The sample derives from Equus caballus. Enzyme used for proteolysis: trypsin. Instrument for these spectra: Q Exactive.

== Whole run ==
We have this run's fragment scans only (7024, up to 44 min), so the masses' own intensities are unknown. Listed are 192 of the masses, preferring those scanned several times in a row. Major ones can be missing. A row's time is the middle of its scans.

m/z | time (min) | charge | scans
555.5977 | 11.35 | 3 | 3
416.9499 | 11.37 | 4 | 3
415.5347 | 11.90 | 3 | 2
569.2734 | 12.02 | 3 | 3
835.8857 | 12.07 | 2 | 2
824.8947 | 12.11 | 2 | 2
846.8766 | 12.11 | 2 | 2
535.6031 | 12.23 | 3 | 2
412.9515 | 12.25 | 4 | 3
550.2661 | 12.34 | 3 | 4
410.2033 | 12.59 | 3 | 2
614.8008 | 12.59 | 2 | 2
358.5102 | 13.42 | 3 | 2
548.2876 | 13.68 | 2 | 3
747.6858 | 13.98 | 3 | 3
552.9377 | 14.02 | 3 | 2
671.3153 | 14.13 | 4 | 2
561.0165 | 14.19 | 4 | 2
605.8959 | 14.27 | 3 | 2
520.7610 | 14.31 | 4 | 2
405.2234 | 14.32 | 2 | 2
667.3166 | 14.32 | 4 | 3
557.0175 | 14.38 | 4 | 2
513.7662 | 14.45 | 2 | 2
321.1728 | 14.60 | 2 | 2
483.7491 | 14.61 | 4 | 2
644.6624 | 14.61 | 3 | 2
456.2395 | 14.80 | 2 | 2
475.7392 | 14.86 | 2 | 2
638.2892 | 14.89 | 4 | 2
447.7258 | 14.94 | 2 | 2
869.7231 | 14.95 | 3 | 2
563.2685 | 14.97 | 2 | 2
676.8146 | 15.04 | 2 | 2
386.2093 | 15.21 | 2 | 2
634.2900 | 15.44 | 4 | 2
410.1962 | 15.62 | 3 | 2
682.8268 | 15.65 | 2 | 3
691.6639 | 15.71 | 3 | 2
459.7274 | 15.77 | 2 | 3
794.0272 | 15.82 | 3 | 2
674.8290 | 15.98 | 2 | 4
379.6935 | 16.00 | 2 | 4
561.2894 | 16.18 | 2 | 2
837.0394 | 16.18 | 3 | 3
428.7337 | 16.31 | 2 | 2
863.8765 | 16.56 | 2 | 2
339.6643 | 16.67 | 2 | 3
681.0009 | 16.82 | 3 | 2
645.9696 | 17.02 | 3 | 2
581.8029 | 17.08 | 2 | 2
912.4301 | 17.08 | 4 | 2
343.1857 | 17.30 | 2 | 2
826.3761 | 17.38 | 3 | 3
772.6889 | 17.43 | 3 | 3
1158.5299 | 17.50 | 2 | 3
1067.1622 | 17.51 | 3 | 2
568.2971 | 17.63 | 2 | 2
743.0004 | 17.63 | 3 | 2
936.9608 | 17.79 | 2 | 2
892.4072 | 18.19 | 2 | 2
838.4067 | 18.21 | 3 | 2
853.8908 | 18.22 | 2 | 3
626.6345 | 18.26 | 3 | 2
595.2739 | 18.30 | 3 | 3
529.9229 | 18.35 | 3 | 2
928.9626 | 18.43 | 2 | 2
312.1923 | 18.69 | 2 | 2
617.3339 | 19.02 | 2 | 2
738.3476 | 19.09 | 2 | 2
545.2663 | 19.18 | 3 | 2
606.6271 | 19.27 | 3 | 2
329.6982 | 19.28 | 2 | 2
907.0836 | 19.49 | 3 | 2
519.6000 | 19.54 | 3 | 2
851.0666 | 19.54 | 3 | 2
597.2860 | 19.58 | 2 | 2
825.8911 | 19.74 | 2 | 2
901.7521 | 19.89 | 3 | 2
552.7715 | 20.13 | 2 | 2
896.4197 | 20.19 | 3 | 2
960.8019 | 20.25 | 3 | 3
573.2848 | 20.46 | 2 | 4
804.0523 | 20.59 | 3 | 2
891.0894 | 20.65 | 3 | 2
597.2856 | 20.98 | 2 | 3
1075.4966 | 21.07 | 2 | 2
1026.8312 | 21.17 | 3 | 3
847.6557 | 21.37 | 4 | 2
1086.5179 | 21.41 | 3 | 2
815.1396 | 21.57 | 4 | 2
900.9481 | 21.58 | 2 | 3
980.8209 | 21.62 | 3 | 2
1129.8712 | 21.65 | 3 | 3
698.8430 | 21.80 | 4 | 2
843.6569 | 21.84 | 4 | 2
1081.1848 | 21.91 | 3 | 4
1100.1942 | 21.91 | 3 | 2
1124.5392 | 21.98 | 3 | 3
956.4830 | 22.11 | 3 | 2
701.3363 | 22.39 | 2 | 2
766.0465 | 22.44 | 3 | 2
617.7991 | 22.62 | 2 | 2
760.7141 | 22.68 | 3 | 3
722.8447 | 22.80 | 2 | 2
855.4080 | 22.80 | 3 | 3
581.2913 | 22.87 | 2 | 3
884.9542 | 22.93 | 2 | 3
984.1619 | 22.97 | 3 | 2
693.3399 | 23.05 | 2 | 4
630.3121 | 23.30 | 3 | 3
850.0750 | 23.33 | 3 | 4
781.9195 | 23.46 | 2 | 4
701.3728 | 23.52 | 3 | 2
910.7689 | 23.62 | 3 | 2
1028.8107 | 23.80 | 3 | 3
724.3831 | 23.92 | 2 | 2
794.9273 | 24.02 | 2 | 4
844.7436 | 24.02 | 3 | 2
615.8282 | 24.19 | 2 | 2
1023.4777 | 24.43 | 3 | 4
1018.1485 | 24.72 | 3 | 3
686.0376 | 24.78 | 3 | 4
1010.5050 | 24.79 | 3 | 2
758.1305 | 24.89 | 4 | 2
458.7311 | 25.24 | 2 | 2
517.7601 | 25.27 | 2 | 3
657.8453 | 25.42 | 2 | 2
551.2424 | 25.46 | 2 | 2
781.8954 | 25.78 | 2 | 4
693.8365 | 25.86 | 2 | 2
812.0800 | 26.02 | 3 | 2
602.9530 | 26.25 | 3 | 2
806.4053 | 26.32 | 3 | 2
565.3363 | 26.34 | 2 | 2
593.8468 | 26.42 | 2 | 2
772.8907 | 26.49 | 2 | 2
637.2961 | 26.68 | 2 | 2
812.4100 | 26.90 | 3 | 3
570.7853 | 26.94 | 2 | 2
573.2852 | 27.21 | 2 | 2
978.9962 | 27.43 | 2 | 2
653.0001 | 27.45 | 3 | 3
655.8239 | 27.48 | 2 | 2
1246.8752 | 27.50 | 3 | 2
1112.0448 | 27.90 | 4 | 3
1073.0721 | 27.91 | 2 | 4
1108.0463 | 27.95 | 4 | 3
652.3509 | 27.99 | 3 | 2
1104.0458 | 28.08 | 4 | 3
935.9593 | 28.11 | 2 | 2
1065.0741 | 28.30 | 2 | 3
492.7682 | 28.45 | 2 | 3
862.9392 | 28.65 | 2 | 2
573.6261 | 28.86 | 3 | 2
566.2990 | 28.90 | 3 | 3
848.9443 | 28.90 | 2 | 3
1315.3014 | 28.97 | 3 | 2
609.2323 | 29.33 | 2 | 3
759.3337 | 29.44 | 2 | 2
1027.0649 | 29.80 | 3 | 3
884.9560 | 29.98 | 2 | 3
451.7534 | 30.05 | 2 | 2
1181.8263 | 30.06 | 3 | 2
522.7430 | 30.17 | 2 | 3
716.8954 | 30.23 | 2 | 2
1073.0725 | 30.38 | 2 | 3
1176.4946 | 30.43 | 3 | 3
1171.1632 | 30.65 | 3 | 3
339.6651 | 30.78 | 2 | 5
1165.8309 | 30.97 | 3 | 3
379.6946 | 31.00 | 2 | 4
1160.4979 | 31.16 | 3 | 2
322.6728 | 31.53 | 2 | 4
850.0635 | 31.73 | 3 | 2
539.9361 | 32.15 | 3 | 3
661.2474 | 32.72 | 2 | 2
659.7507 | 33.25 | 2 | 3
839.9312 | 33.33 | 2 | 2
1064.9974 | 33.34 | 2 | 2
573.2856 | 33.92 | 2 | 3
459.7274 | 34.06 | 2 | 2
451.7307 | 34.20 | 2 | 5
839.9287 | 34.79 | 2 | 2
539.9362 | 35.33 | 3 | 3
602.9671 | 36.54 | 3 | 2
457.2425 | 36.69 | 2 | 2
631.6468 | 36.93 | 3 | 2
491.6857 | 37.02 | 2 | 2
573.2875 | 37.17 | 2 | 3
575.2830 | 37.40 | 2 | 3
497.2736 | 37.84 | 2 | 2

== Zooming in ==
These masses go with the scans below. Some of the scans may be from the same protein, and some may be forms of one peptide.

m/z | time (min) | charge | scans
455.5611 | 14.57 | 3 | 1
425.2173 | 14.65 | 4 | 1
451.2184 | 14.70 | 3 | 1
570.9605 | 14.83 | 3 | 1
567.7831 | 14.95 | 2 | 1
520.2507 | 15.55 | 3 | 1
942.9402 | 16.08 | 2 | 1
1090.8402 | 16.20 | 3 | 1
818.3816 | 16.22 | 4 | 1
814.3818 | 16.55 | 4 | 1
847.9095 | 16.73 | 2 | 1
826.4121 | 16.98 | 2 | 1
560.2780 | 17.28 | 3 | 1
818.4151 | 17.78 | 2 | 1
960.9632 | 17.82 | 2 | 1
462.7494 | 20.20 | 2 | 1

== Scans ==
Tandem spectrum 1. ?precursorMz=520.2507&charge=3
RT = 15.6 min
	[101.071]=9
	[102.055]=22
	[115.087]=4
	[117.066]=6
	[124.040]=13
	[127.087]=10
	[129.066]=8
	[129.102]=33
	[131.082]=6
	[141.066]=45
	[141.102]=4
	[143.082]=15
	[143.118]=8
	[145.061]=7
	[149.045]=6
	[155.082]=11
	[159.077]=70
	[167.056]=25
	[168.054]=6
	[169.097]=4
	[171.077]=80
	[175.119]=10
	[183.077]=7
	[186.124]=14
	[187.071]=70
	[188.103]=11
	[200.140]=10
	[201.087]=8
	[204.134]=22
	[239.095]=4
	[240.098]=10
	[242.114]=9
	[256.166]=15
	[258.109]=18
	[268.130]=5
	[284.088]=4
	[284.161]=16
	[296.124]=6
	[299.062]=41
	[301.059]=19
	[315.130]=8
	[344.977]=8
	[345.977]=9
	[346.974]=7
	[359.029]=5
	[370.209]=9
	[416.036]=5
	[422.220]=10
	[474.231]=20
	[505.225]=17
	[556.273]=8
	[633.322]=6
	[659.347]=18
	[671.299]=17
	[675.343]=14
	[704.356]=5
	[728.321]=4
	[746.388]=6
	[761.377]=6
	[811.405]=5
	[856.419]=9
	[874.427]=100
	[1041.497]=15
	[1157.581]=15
Annotated peaks: {"y2": 204.134, "y5": 505.225, "y6": 633.322, "y7": 704.356, "y8": 761.377, "y9": 874.427, "y12": 1157.581, "b2": 187.071, "b3": 258.109, "b4": 315.130, "b13^2": 556.273, "y1-H2O": 129.102, "y2-H2O": 186.124, "y9-H2O": 856.419, "b3-H2O": 240.098, "a2": 159.077, "int P(+15.99)GA": 242.114, "int P(+15.99)GI": 284.161, "int P(+15.99)GAK": 370.209, "Imm-E": 102.055}
Best hit: GEAGSP(+15.99)GIP(+15.99)GAKGEDGK
Probability: 0.70

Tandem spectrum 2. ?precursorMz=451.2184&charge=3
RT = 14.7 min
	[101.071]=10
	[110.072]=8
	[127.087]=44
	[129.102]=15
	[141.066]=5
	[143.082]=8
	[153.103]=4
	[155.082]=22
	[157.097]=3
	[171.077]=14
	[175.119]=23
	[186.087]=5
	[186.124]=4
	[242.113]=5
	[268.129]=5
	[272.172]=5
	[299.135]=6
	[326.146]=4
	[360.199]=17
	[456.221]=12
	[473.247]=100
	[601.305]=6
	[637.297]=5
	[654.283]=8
Annotated peaks: {"y1": 175.119, "y3": 360.199, "y4": 473.247, "y6": 601.305, "b2": 155.082, "b3": 268.129, "b8": 637.297, "y4-NH3": 456.221, "a2": 127.087, "int P(+15.99)G-CO": 143.082, "int P(+15.99)G": 171.077, "int AN": 186.087, "int GPS": 242.113, "int P(+15.99)GQ": 299.135, "Imm-Q": 101.071}
Best hit: GPP(+15.99)GPSGANGAP(+15.99)GQR
Probability: 0.35

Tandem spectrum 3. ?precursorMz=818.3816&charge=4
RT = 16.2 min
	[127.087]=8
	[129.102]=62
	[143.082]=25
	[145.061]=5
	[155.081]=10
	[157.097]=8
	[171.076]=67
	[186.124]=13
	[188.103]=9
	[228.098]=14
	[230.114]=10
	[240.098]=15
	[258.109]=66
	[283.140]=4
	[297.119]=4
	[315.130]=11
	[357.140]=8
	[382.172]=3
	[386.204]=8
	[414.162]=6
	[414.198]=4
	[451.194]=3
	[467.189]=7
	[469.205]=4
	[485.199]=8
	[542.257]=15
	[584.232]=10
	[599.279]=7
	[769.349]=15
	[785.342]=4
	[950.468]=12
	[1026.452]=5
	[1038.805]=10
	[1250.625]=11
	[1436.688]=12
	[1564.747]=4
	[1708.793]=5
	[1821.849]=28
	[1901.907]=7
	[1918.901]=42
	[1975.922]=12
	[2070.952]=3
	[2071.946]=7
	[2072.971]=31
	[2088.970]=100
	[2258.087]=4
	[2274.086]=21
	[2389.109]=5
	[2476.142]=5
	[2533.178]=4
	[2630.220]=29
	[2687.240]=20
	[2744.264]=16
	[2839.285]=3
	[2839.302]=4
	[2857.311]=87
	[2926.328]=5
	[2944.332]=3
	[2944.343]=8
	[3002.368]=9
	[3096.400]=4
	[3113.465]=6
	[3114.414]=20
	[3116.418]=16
Annotated peaks: {"y10": 950.468, "y13": 1250.625, "y15": 1436.688, "y16": 1564.747, "y18": 1708.793, "y19": 1821.849, "y20": 1918.901, "y21": 1975.922, "y22": 2088.970, "y24": 2274.086, "y25": 2389.109, "y26": 2476.142, "y27": 2533.178, "y28": 2630.220, "y29": 2687.240, "y30": 2744.264, "y31": 2857.311, "y32": 2944.343, "y34": 3114.414, "y34^3": 1038.805, "b2": 157.097, "b5": 414.198, "b35": 3096.400, "y22-H2O": 2070.952, "y22-NH3": 2071.946, "y31-H2O": 2839.302, "y32-H2O": 2926.328, "a2": 129.102, "a5": 386.204, "int GP-CO": 127.087, "int P(+15.99)G-CO": 143.082, "int GS": 145.061, "int GP": 155.081, "int P(+15.99)G": 171.076, "int GK": 186.124, "int P(+15.99)GG": 228.098, "int P(+15.99)GS-H2O": 240.098, "int P(+15.99)GS": 258.109, "int QGE-H2O": 297.119, "int QGE": 315.130, "int PGSD": 357.140, "int P(+15.99)GGPG": 382.172, "int PGSDG": 414.162, "int P(+15.99)GGPGS": 469.205, "int P(+15.99)GSP(+15.99)GG": 485.199, "int PGSDGK": 542.257}
Best hit: GVP(+15.99)GSP(+15.99)GGPGSDGKP(+15.99)GPP(+15.99)GSQGESGRP(+15.99)GPP(+15.99)GPSGPR
Probability: 0.55

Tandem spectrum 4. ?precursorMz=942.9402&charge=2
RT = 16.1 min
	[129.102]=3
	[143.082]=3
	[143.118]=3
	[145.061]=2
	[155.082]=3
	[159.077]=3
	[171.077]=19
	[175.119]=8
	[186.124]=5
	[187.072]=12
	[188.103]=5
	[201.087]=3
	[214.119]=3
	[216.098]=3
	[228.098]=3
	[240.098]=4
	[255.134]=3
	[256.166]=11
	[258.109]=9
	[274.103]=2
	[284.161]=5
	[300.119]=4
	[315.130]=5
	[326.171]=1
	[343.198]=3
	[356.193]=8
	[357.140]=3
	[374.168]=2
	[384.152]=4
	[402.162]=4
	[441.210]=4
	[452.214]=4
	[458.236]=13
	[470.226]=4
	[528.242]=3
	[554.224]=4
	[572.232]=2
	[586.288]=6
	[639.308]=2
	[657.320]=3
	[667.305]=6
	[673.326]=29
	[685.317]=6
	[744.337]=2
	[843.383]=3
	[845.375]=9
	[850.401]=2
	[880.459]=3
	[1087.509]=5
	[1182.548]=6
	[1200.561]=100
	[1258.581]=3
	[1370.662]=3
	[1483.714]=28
Annotated peaks: {"y1": 175.119, "y4": 458.236, "y7": 673.326, "y9": 845.375, "y12": 1087.509, "y13": 1200.561, "y14^2": 657.320, "y15": 1370.662, "y16": 1483.714, "b2": 187.072, "b3": 258.109, "b4": 315.130, "b5": 402.162, "b7": 572.232, "b8": 685.317, "y4-NH3": 441.210, "y13-H2O": 1182.548, "b3-H2O": 240.098, "b5-H2O": 384.152, "b7-H2O": 554.224, "b8-H2O": 667.305, "a2": 159.077, "a5": 374.168, "int P(+15.99)G-CO": 143.082, "int GS": 145.061, "int PG": 155.082, "int P(+15.99)G": 171.077, "int GK": 186.124, "int EA": 201.087, "int AGS": 216.098, "int P(+15.99)GG": 228.098, "int P(+15.99)GI": 284.161, "int P(+15.99)GGK": 356.193, "int P(+15.99)GGKGD": 528.242}
Best hit: GEAGSP(+15.99)GIP(+15.99)GGKGDSGAPGER
Probability: 0.90

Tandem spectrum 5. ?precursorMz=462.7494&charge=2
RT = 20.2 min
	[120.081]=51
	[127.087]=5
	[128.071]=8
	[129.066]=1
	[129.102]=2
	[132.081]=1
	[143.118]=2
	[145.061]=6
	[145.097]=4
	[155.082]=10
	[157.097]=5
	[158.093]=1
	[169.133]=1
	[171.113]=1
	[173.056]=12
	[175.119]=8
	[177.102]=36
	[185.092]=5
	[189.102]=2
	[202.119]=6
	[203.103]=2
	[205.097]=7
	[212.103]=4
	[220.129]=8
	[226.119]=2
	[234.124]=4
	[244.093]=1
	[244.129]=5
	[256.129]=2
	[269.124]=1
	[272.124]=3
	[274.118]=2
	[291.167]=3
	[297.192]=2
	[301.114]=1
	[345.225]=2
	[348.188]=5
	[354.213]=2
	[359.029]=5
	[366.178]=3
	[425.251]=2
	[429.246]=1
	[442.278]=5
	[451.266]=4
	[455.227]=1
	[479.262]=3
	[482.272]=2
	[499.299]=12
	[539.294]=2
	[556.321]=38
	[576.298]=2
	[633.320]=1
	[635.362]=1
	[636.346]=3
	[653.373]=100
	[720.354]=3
Annotated peaks: {"y1": 175.119, "y3": 345.225, "y4": 442.278, "y5": 499.299, "y6": 556.321, "y7": 653.373, "b2": 173.056, "b3": 272.124, "y1-NH3": 158.093, "y4-NH3": 425.251, "y5-NH3": 482.272, "y6-NH3": 539.294, "y7-NH3": 636.346, "a2": 145.061, "a3": 244.129, "int PG-CO": 127.087, "int GV-CO": 129.102, "int GI-CO": 143.118, "int PG": 155.082, "int GV": 157.097, "int GI": 171.113, "int PGG": 212.103, "int GGPG": 269.124, "int PGGPG": 366.178, "int PGGPGI": 479.262}
Best hit: DGVPGGPGIR
Probability: 0.99

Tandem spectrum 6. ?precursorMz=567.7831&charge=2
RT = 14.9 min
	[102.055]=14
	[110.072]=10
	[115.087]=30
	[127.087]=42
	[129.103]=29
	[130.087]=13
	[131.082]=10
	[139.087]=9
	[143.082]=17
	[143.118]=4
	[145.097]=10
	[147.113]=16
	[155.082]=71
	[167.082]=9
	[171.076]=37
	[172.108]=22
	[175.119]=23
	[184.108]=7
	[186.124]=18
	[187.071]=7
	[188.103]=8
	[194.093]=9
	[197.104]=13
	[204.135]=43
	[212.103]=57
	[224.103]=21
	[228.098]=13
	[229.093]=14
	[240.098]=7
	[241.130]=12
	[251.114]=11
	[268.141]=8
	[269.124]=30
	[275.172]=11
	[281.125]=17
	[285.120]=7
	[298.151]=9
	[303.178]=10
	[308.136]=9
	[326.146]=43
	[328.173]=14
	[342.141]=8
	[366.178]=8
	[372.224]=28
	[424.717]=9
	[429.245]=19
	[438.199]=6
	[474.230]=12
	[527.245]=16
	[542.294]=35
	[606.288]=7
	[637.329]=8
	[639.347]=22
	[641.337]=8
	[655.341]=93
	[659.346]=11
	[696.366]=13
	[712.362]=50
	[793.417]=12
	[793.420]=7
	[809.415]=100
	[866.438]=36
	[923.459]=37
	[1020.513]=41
Annotated peaks: {"y1": 147.113, "y2": 204.135, "y3": 275.172, "y4": 372.224, "y5": 429.245, "y6": 542.294, "y7": 655.341, "y7^2": 328.173, "y8": 712.362, "y9": 809.415, "y10": 866.438, "y11": 923.459, "y12": 1020.513, "b3": 212.103, "b4": 269.124, "b5": 326.146, "y1-H2O": 129.103, "y1-NH3": 130.087, "y2-H2O": 186.124, "b3-H2O": 194.093, "b4-H2O": 251.114, "b5-H2O": 308.136, "a3": 184.108, "a4": 241.130, "a5": 298.151, "int GP-CO": 127.087, "int GP(+15.99)-CO": 143.082, "int GP": 155.082, "int GP(+15.99)": 171.076, "int PGGPG": 366.178, "int PGP(+15.99)P(+15.99)G": 438.199}
Best hit: GGPGGPGP(+15.99)P(+15.99)GPAGK
Probability: 0.40
Competing matches: GGPGGP(+15.99)GPP(+15.99)GPAGK 0.30
The doubt is over which residue is modified.

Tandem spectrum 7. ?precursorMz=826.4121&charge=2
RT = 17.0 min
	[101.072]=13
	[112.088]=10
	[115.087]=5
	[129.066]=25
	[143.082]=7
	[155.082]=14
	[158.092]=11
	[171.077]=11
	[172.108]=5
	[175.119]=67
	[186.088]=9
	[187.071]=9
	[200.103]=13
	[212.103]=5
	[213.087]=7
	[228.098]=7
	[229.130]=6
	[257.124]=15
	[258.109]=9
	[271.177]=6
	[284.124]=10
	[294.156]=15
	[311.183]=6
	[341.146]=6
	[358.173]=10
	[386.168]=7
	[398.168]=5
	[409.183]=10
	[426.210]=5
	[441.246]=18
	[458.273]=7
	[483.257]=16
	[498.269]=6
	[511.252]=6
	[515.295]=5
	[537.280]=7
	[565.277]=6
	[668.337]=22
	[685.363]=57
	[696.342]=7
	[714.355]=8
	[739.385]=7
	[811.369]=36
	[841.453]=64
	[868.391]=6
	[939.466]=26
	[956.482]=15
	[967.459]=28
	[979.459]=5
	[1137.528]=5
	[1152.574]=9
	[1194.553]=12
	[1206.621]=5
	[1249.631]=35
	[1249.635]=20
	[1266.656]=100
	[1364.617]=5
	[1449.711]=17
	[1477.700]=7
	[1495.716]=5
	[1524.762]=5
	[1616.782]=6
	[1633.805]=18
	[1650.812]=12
Annotated peaks: {"y1": 175.119, "y4": 458.273, "y5": 515.295, "y7": 685.363, "y9": 841.453, "y10": 956.482, "y13": 1266.656, "b2": 129.066, "b3": 200.103, "b4": 257.124, "b5": 386.168, "b8": 696.342, "b9": 811.369, "b10": 868.391, "b11": 967.459, "b13": 1137.528, "b14": 1194.553, "b16": 1364.617, "b17": 1477.700, "y1-NH3": 158.092, "y2-NH3": 271.177, "y4-NH3": 441.246, "y5-NH3": 498.269, "y7-NH3": 668.337, "y12-NH3": 1152.574, "y13-NH3": 1249.631, "a2": 101.072, "a3": 172.108, "a4": 229.130, "a5": 358.173, "a11": 939.466, "a17": 1449.711, "int AA-CO": 115.087, "int AA": 143.082, "int PG": 155.082, "int P(+15.99)G": 171.077, "int GE": 187.071, "int P(+15.99)GG": 228.098, "int AGE": 258.109, "int GEP": 284.124, "int PGR": 311.183, "int GEPG": 341.146, "int P(+15.99)GGP(+15.99)G": 398.168, "int PGRD": 426.210, "int P(+15.99)GGP(+15.99)GI": 511.252, "Imm-R-NH3": 112.088}
Best hit: GAAGEPGRDGVP(+15.99)GGP(+15.99)GIR
Probability: 0.75

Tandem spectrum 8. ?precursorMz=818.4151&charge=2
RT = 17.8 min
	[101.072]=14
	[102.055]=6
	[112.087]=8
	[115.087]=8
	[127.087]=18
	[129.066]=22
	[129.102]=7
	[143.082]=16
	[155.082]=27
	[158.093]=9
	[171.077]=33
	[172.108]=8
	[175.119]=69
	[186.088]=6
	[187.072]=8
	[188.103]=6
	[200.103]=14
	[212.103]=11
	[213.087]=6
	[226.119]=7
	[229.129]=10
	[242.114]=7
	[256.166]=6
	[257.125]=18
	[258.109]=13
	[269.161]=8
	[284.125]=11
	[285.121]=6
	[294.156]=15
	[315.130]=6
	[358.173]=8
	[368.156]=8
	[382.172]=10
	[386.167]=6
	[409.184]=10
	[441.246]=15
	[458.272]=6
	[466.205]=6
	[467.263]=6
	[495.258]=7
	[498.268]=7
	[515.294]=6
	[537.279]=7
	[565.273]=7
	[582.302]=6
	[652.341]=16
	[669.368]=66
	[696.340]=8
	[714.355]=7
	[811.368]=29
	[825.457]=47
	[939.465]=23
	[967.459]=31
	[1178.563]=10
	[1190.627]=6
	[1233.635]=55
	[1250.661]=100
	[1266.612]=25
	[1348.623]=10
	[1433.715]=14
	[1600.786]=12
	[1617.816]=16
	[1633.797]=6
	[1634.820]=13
Annotated peaks: {"y1": 175.119, "y4": 458.272, "y5": 515.294, "y7": 669.368, "y9": 825.457, "y13": 1250.661, "b2": 129.066, "b3": 200.103, "b4": 257.125, "b5": 386.167, "b8": 696.340, "b9": 811.368, "b11": 967.459, "b14": 1178.563, "b16": 1348.623, "y1-NH3": 158.093, "y4-NH3": 441.246, "y5-NH3": 498.268, "y7-NH3": 652.341, "y13-NH3": 1233.635, "b5-H2O": 368.156, "a2": 101.072, "a3": 172.108, "a4": 229.129, "a5": 358.173, "a11": 939.465, "int AA-CO": 115.087, "int PG-CO": 127.087, "int AA": 143.082, "int PG": 155.082, "int GP(+15.99)": 171.077, "int GE": 187.072, "int PGG": 212.103, "int AGE": 258.109, "int GEP": 284.125, "int GGP(+15.99)G": 285.121, "int PGGP(+15.99)G": 382.172, "int PGGP(+15.99)GI": 495.258, "int PGRDGV": 582.302, "Imm-E": 102.055, "Imm-R-NH3": 112.087}
Best hit: GAAGEPGRDGVPGGP(+15.99)GIR
Probability: 0.75

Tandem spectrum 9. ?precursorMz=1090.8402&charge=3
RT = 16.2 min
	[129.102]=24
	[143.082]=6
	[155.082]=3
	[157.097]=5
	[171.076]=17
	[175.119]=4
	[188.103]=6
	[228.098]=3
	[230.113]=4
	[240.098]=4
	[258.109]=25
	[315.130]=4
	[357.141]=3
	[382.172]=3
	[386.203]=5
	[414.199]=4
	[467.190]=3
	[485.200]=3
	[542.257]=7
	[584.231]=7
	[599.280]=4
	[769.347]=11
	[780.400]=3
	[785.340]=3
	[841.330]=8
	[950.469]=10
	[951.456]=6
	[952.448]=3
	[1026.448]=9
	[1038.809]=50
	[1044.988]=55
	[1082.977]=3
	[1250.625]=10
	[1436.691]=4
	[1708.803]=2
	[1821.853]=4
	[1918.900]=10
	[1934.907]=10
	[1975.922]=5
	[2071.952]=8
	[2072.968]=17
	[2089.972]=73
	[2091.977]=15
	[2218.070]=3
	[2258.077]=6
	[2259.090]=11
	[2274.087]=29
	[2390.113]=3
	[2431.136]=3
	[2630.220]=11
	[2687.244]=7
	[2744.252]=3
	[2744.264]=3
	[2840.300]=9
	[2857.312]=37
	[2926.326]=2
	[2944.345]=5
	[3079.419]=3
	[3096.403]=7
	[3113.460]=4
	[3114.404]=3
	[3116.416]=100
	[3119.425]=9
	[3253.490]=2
Annotated peaks: {"y1": 175.119, "y8": 780.400, "y10": 950.469, "y13": 1250.625, "y15": 1436.691, "y18": 1708.803, "y19": 1821.853, "y20": 1918.900, "y21": 1975.922, "y22^2": 1044.988, "y24": 2274.087, "y28": 2630.220, "y29": 2687.244, "y30": 2744.264, "y31": 2857.312, "y32": 2944.345, "y34": 3114.404, "y34^3": 1038.809, "b2": 157.097, "b5": 414.199, "b25^2": 1082.977, "b35": 3096.403, "y22-NH3": 2071.952, "y31-NH3": 2840.300, "y32-H2O": 2926.326, "a2": 129.102, "a5": 386.203, "int P(+15.99)G-CO": 143.082, "int GP": 155.082, "int P(+15.99)G": 171.076, "int P(+15.99)GG": 228.098, "int P(+15.99)GS-H2O": 240.098, "int P(+15.99)GS": 258.109, "int QGE": 315.130, "int PGSD": 357.141, "int P(+15.99)GGPG": 382.172, "int P(+15.99)GSP(+15.99)GG": 485.200, "int PGSDGK": 542.257, "y22-NH3 13C": 2072.968}
Best hit: GVP(+15.99)GSP(+15.99)GGPGSDGKP(+15.99)GPP(+15.99)GSQGESGRP(+15.99)GPP(+15.99)GPSGPR
Probability: 0.60

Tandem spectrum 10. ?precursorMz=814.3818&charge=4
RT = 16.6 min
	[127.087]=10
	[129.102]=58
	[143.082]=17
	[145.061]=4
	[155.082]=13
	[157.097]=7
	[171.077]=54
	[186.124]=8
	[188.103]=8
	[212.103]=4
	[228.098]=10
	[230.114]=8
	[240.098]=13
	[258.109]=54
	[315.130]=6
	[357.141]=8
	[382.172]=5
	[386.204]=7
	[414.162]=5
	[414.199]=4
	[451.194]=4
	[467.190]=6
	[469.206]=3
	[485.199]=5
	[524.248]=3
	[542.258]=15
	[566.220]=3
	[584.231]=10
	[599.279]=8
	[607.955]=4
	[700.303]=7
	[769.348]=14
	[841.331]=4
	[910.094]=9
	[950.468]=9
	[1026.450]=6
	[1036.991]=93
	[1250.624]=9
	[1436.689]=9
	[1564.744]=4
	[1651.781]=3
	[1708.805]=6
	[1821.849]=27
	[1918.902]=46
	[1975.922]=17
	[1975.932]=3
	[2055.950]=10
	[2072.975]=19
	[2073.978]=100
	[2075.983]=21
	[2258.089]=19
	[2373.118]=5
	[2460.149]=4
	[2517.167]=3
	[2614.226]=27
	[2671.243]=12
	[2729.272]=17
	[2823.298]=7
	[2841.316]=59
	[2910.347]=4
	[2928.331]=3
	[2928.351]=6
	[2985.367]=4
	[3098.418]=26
Annotated peaks: {"y10": 950.468, "y13": 1250.624, "y15": 1436.689, "y16": 1564.744, "y17": 1651.781, "y18": 1708.805, "y19": 1821.849, "y19^3": 607.955, "y20": 1918.902, "y21": 1975.922, "y22": 2072.975, "y22^2": 1036.991, "y24": 2258.089, "y25": 2373.118, "y26": 2460.149, "y27": 2517.167, "y28": 2614.226, "y29": 2671.243, "y30^3": 910.094, "y31": 2841.316, "y32": 2928.351, "y33": 2985.367, "y34": 3098.418, "b2": 157.097, "b5": 414.199, "y22-NH3": 2055.950, "y31-H2O": 2823.298, "y32-H2O": 2910.347, "a2": 129.102, "a5": 386.204, "int GP-CO": 127.087, "int P(+15.99)G-CO": 143.082, "int GS": 145.061, "int GP": 155.082, "int P(+15.99)G": 171.077, "int GK": 186.124, "int GGP": 212.103, "int P(+15.99)GG": 228.098, "int P(+15.99)GS-H2O": 240.098, "int P(+15.99)GS": 258.109, "int QGE": 315.130, "int PGSD": 357.141, "int P(+15.99)GGPG": 382.172, "int PGSDG": 414.162, "int P(+15.99)GGPGS": 469.206, "int P(+15.99)GSP(+15.99)GG": 485.199, "int PGSDGK": 542.258}
Best hit: GVP(+15.99)GSP(+15.99)GGPGSDGKPGPP(+15.99)GSQGESGRP(+15.99)GPPGP(+15.99)SGPR
Probability: 0.20
Competing matches: GVP(+15.99)GSP(+15.99)GGPGSDGKPGPP(+15.99)GSQGESGRPGPP(+15.99)GP(+15.99)SGPR 0.20; GVP(+15.99)GSP(+15.99)GGPGSDGKPGPP(+15.99)GSQGESGRP(+15.99)GPPGPSGP(+15.99)R 0.15; GVP(+15.99)GSP(+15.99)GGPGSDGKPGPP(+15.99)GSQGESGRPGPP(+15.99)GPSGP(+15.99)R 0.15
The doubt is over which residue is modified.

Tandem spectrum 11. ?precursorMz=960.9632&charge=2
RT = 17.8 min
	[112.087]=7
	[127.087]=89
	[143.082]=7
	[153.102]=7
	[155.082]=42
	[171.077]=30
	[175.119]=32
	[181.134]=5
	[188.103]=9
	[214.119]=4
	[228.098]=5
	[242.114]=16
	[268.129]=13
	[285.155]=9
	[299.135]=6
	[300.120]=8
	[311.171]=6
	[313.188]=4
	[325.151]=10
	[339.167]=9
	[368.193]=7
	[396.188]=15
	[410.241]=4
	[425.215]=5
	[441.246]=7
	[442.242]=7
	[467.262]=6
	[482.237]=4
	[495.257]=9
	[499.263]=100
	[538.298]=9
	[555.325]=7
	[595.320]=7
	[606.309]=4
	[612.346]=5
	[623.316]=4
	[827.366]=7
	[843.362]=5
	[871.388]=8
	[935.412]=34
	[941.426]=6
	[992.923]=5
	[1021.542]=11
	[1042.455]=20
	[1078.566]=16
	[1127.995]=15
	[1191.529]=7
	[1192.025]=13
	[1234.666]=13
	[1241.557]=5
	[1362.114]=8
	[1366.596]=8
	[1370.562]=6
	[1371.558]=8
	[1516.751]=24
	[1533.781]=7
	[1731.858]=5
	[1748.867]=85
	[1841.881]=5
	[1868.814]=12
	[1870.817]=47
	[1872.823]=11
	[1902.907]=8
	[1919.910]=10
Annotated peaks: {"y1": 175.119, "y5": 555.325, "y6": 612.346, "y11": 1021.542, "y12": 1078.566, "y13": 1234.666, "y16": 1533.781, "y19": 1748.867, "b9": 843.362, "b16": 1366.596, "y4-NH3": 441.246, "y5-NH3": 538.298, "y6-NH3": 595.320, "y16-NH3": 1516.751, "int GAP(+15.99)": 242.114, "int GPP(+15.99)": 268.129, "int GAP(+15.99)G": 299.135, "int P(+15.99)GE": 300.120, "int GPP(+15.99)G": 325.151, "int PP(+15.99)GA": 339.167, "Imm-R-NH3": 112.087}
Best hit: GDSGAP(+15.99)GERGPP(+15.99)GAAGPP(+15.99)GLR
Probability: 0.35

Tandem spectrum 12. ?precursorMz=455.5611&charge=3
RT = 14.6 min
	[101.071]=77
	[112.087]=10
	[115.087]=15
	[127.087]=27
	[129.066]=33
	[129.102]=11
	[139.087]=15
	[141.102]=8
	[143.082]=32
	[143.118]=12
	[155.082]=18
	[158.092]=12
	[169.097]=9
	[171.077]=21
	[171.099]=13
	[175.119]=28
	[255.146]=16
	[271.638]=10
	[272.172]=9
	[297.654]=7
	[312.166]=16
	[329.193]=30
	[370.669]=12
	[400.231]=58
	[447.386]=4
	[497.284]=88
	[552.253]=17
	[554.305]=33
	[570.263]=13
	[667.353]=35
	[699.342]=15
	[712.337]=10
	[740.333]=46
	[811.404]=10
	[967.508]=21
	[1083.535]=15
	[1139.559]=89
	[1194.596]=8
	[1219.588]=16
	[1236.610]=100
Annotated peaks: {"y1": 175.119, "y2": 272.172, "y3": 329.193, "y4": 400.231, "y5": 497.284, "y6": 554.305, "y7": 667.353, "y9": 811.404, "y10": 967.508, "y12": 1139.559, "y13": 1236.610, "b2": 129.066, "y1-NH3": 158.092, "y2-NH3": 255.146, "y3-NH3": 312.166, "y13-NH3": 1219.588, "a2": 101.071, "int PG-CO": 127.087, "int AP-CO": 141.102, "int P(+15.99)G-CO": 143.082, "int PG": 155.082, "int AP": 169.097, "int P(+15.99)G": 171.077, "int PGDRGS": 570.263, "Imm-R-NH3": 112.087}
Best hit: GAPGDRGSP(+15.99)GPAGPR
Probability: 0.90

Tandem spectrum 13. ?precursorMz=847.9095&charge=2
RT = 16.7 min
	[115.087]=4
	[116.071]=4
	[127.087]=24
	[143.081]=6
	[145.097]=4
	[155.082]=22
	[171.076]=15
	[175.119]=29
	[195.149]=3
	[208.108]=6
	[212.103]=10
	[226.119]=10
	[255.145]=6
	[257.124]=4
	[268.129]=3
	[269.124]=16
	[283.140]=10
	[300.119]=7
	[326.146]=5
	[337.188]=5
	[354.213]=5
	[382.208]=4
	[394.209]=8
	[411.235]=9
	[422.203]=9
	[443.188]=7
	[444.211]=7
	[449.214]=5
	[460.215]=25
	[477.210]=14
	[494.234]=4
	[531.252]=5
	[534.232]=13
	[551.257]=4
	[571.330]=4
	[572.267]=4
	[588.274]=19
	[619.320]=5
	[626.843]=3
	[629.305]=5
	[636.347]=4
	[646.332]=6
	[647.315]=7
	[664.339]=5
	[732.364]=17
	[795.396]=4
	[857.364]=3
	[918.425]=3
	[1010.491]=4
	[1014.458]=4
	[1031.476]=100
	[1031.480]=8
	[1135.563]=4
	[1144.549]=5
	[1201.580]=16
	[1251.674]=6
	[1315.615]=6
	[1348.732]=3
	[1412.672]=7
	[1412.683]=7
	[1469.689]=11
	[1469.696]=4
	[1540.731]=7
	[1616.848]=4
Annotated peaks: no assignments
Best hit: no confident match

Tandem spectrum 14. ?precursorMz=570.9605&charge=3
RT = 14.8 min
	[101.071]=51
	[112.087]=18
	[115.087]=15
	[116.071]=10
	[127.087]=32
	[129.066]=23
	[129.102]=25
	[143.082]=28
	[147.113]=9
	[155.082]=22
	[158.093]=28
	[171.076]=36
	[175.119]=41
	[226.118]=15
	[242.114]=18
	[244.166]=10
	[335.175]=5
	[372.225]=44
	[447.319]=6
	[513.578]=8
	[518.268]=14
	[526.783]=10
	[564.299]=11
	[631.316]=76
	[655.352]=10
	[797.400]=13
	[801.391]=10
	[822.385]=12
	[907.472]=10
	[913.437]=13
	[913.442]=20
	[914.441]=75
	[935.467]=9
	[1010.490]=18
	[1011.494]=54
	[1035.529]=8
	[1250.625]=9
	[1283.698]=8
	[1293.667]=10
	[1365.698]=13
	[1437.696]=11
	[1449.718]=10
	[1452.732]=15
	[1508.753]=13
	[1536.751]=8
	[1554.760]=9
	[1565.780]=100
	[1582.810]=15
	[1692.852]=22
Annotated peaks: {"y1": 175.119, "y6": 518.268, "y7": 631.316, "y12^2": 564.299, "y13": 1283.698, "y16": 1582.810, "b2": 129.066, "b3": 242.114, "b8": 797.400, "b13": 1250.625, "b16": 1449.718, "b17": 1536.751, "y1-NH3": 158.093, "y11-H2O^2": 526.783, "y15-NH3": 1452.732, "y16-NH3": 1565.780, "a2": 101.071, "a17": 1508.753, "int AA-CO": 115.087, "int AA": 143.082, "int P(+15.99)G": 171.076, "Imm-R-NH3": 112.087}
Best hit: GAP(+15.99)GERGRP(+15.99)GLP(+15.99)GAAGSR
Probability: 0.70

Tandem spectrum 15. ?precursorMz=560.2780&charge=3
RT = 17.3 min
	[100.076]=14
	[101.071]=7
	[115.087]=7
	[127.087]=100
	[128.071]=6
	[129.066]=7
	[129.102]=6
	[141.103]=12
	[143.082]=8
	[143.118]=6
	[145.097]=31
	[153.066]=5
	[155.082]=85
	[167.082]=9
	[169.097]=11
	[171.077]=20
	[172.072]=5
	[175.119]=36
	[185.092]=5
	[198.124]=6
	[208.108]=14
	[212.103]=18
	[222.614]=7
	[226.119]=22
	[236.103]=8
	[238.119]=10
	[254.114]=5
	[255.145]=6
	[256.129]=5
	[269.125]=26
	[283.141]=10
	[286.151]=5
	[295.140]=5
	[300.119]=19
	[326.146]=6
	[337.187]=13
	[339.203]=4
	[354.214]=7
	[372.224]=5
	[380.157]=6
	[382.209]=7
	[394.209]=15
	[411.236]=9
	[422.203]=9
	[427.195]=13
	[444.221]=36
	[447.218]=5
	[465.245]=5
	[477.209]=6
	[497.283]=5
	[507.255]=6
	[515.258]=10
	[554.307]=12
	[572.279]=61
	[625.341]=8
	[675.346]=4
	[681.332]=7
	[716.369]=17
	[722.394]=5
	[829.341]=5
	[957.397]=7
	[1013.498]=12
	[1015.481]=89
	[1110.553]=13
Annotated peaks: no assignments
Best hit: none found

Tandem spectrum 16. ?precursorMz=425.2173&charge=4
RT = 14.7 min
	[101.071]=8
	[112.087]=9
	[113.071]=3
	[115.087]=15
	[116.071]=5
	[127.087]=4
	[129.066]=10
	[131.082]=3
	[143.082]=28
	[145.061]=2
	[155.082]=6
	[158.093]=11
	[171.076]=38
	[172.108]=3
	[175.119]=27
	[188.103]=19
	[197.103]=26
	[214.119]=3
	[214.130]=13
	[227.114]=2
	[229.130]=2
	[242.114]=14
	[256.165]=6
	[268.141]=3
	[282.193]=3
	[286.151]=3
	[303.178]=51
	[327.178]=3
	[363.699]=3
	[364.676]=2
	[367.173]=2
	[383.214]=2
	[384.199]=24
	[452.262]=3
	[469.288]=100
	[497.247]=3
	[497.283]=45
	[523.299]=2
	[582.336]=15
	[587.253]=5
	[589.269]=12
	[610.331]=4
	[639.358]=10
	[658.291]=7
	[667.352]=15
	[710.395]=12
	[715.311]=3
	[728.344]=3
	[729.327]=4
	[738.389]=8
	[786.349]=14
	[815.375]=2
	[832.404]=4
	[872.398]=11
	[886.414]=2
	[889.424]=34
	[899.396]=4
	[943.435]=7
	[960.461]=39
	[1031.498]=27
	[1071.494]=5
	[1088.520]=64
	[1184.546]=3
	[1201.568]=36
Annotated peaks: {"y1": 175.119, "y3": 303.178, "y6": 589.269, "y8": 832.404, "y9": 889.424, "y10": 960.461, "y11": 1031.498, "y12": 1088.520, "y13": 1201.568, "b2": 214.130, "b3": 327.178, "b4": 384.199, "b5": 497.283, "b6": 610.331, "b7": 667.352, "b8": 738.389, "y1-NH3": 158.093, "y2-NH3": 229.130, "y3-NH3": 286.151, "y7-NH3": 728.344, "y7-NH3^2": 364.676, "y8-NH3": 815.375, "y9-NH3": 872.398, "y10-NH3": 943.435, "y12-NH3": 1071.494, "y13-NH3": 1184.546, "b2-NH3": 197.103, "b4-NH3": 367.173, "a5": 469.288, "a6": 582.336, "a7": 639.358, "a8": 710.395, "int GA-CO": 101.071, "int AA-CO": 115.087, "int GA": 129.066, "int AA": 143.082, "int GS": 145.061, "int P(+15.99)G": 171.076, "int P(+15.99)GA": 242.114, "Imm-R-NH3": 112.087}
Best hit: GRP(+15.99)GLP(+15.99)GAAGSRGNDGAR
Probability: 0.90

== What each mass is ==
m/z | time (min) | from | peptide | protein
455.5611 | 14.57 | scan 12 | GAPGDRGSP(+15.99)GPAGPR | COL3A1
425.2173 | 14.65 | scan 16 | GRP(+15.99)GLP(+15.99)GAAGSRGNDGAR | COL3A1
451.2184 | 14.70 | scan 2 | GPP(+15.99)GPSGANGAP(+15.99)GQR (only a guess) | COL3A1, if the peptide is right
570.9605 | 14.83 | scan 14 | GAP(+15.99)GERGRP(+15.99)GLP(+15.99)GAAGSR (uncertain) | COL3A1, if the peptide is right
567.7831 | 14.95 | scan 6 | GGPGGPGP(+15.99)P(+15.99)GPAGK (only a guess) | COL3A1, if the peptide is right
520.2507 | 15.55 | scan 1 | GEAGSP(+15.99)GIP(+15.99)GAKGEDGK (uncertain) | COL3A1, if the peptide is right
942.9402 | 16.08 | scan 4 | GEAGSP(+15.99)GIP(+15.99)GGKGDSGAPGER | COL3A1
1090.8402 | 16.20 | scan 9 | GVP(+15.99)GSP(+15.99)GGPGSDGKP(+15.99)GPP(+15.99)GSQGESGRP(+15.99)GPP(+15.99)GPSGPR (uncertain) | COL3A1, if the peptide is right
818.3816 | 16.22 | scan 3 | GVP(+15.99)GSP(+15.99)GGPGSDGKP(+15.99)GPP(+15.99)GSQGESGRP(+15.99)GPP(+15.99)GPSGPR (uncertain) | COL3A1, if the peptide is right
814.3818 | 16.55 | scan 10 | GVP(+15.99)GSP(+15.99)GGPGSDGKPGPP(+15.99)GSQGESGRP(+15.99)GPPGP(+15.99)SGPR (only a guess) | COL3A1, if the peptide is right
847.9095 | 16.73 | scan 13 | unknown | -
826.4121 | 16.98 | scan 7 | GAAGEPGRDGVP(+15.99)GGP(+15.99)GIR (uncertain) | COL3A1, if the peptide is right
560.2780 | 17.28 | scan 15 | unknown | -
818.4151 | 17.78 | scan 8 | GAAGEPGRDGVPGGP(+15.99)GIR (uncertain) | COL3A1, if the peptide is right
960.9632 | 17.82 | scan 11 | GDSGAP(+15.99)GERGPP(+15.99)GAAGPP(+15.99)GLR (only a guess) | COL3A1, if the peptide is right
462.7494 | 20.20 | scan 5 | DGVPGGPGIR | COL3A1

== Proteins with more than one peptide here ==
- Scans 4, 5, 12 and 16: 4 peptides of Collagen type III alpha 1 chain (COL3A1, A0A9L0T3T3). These scans cover residues 306-323, 501-515, 524-533 and 660-680 of its 1463 residues. Scans 1, 2, 3, 6, 7, 8, 9, 10, 11 and 14 may belong here too.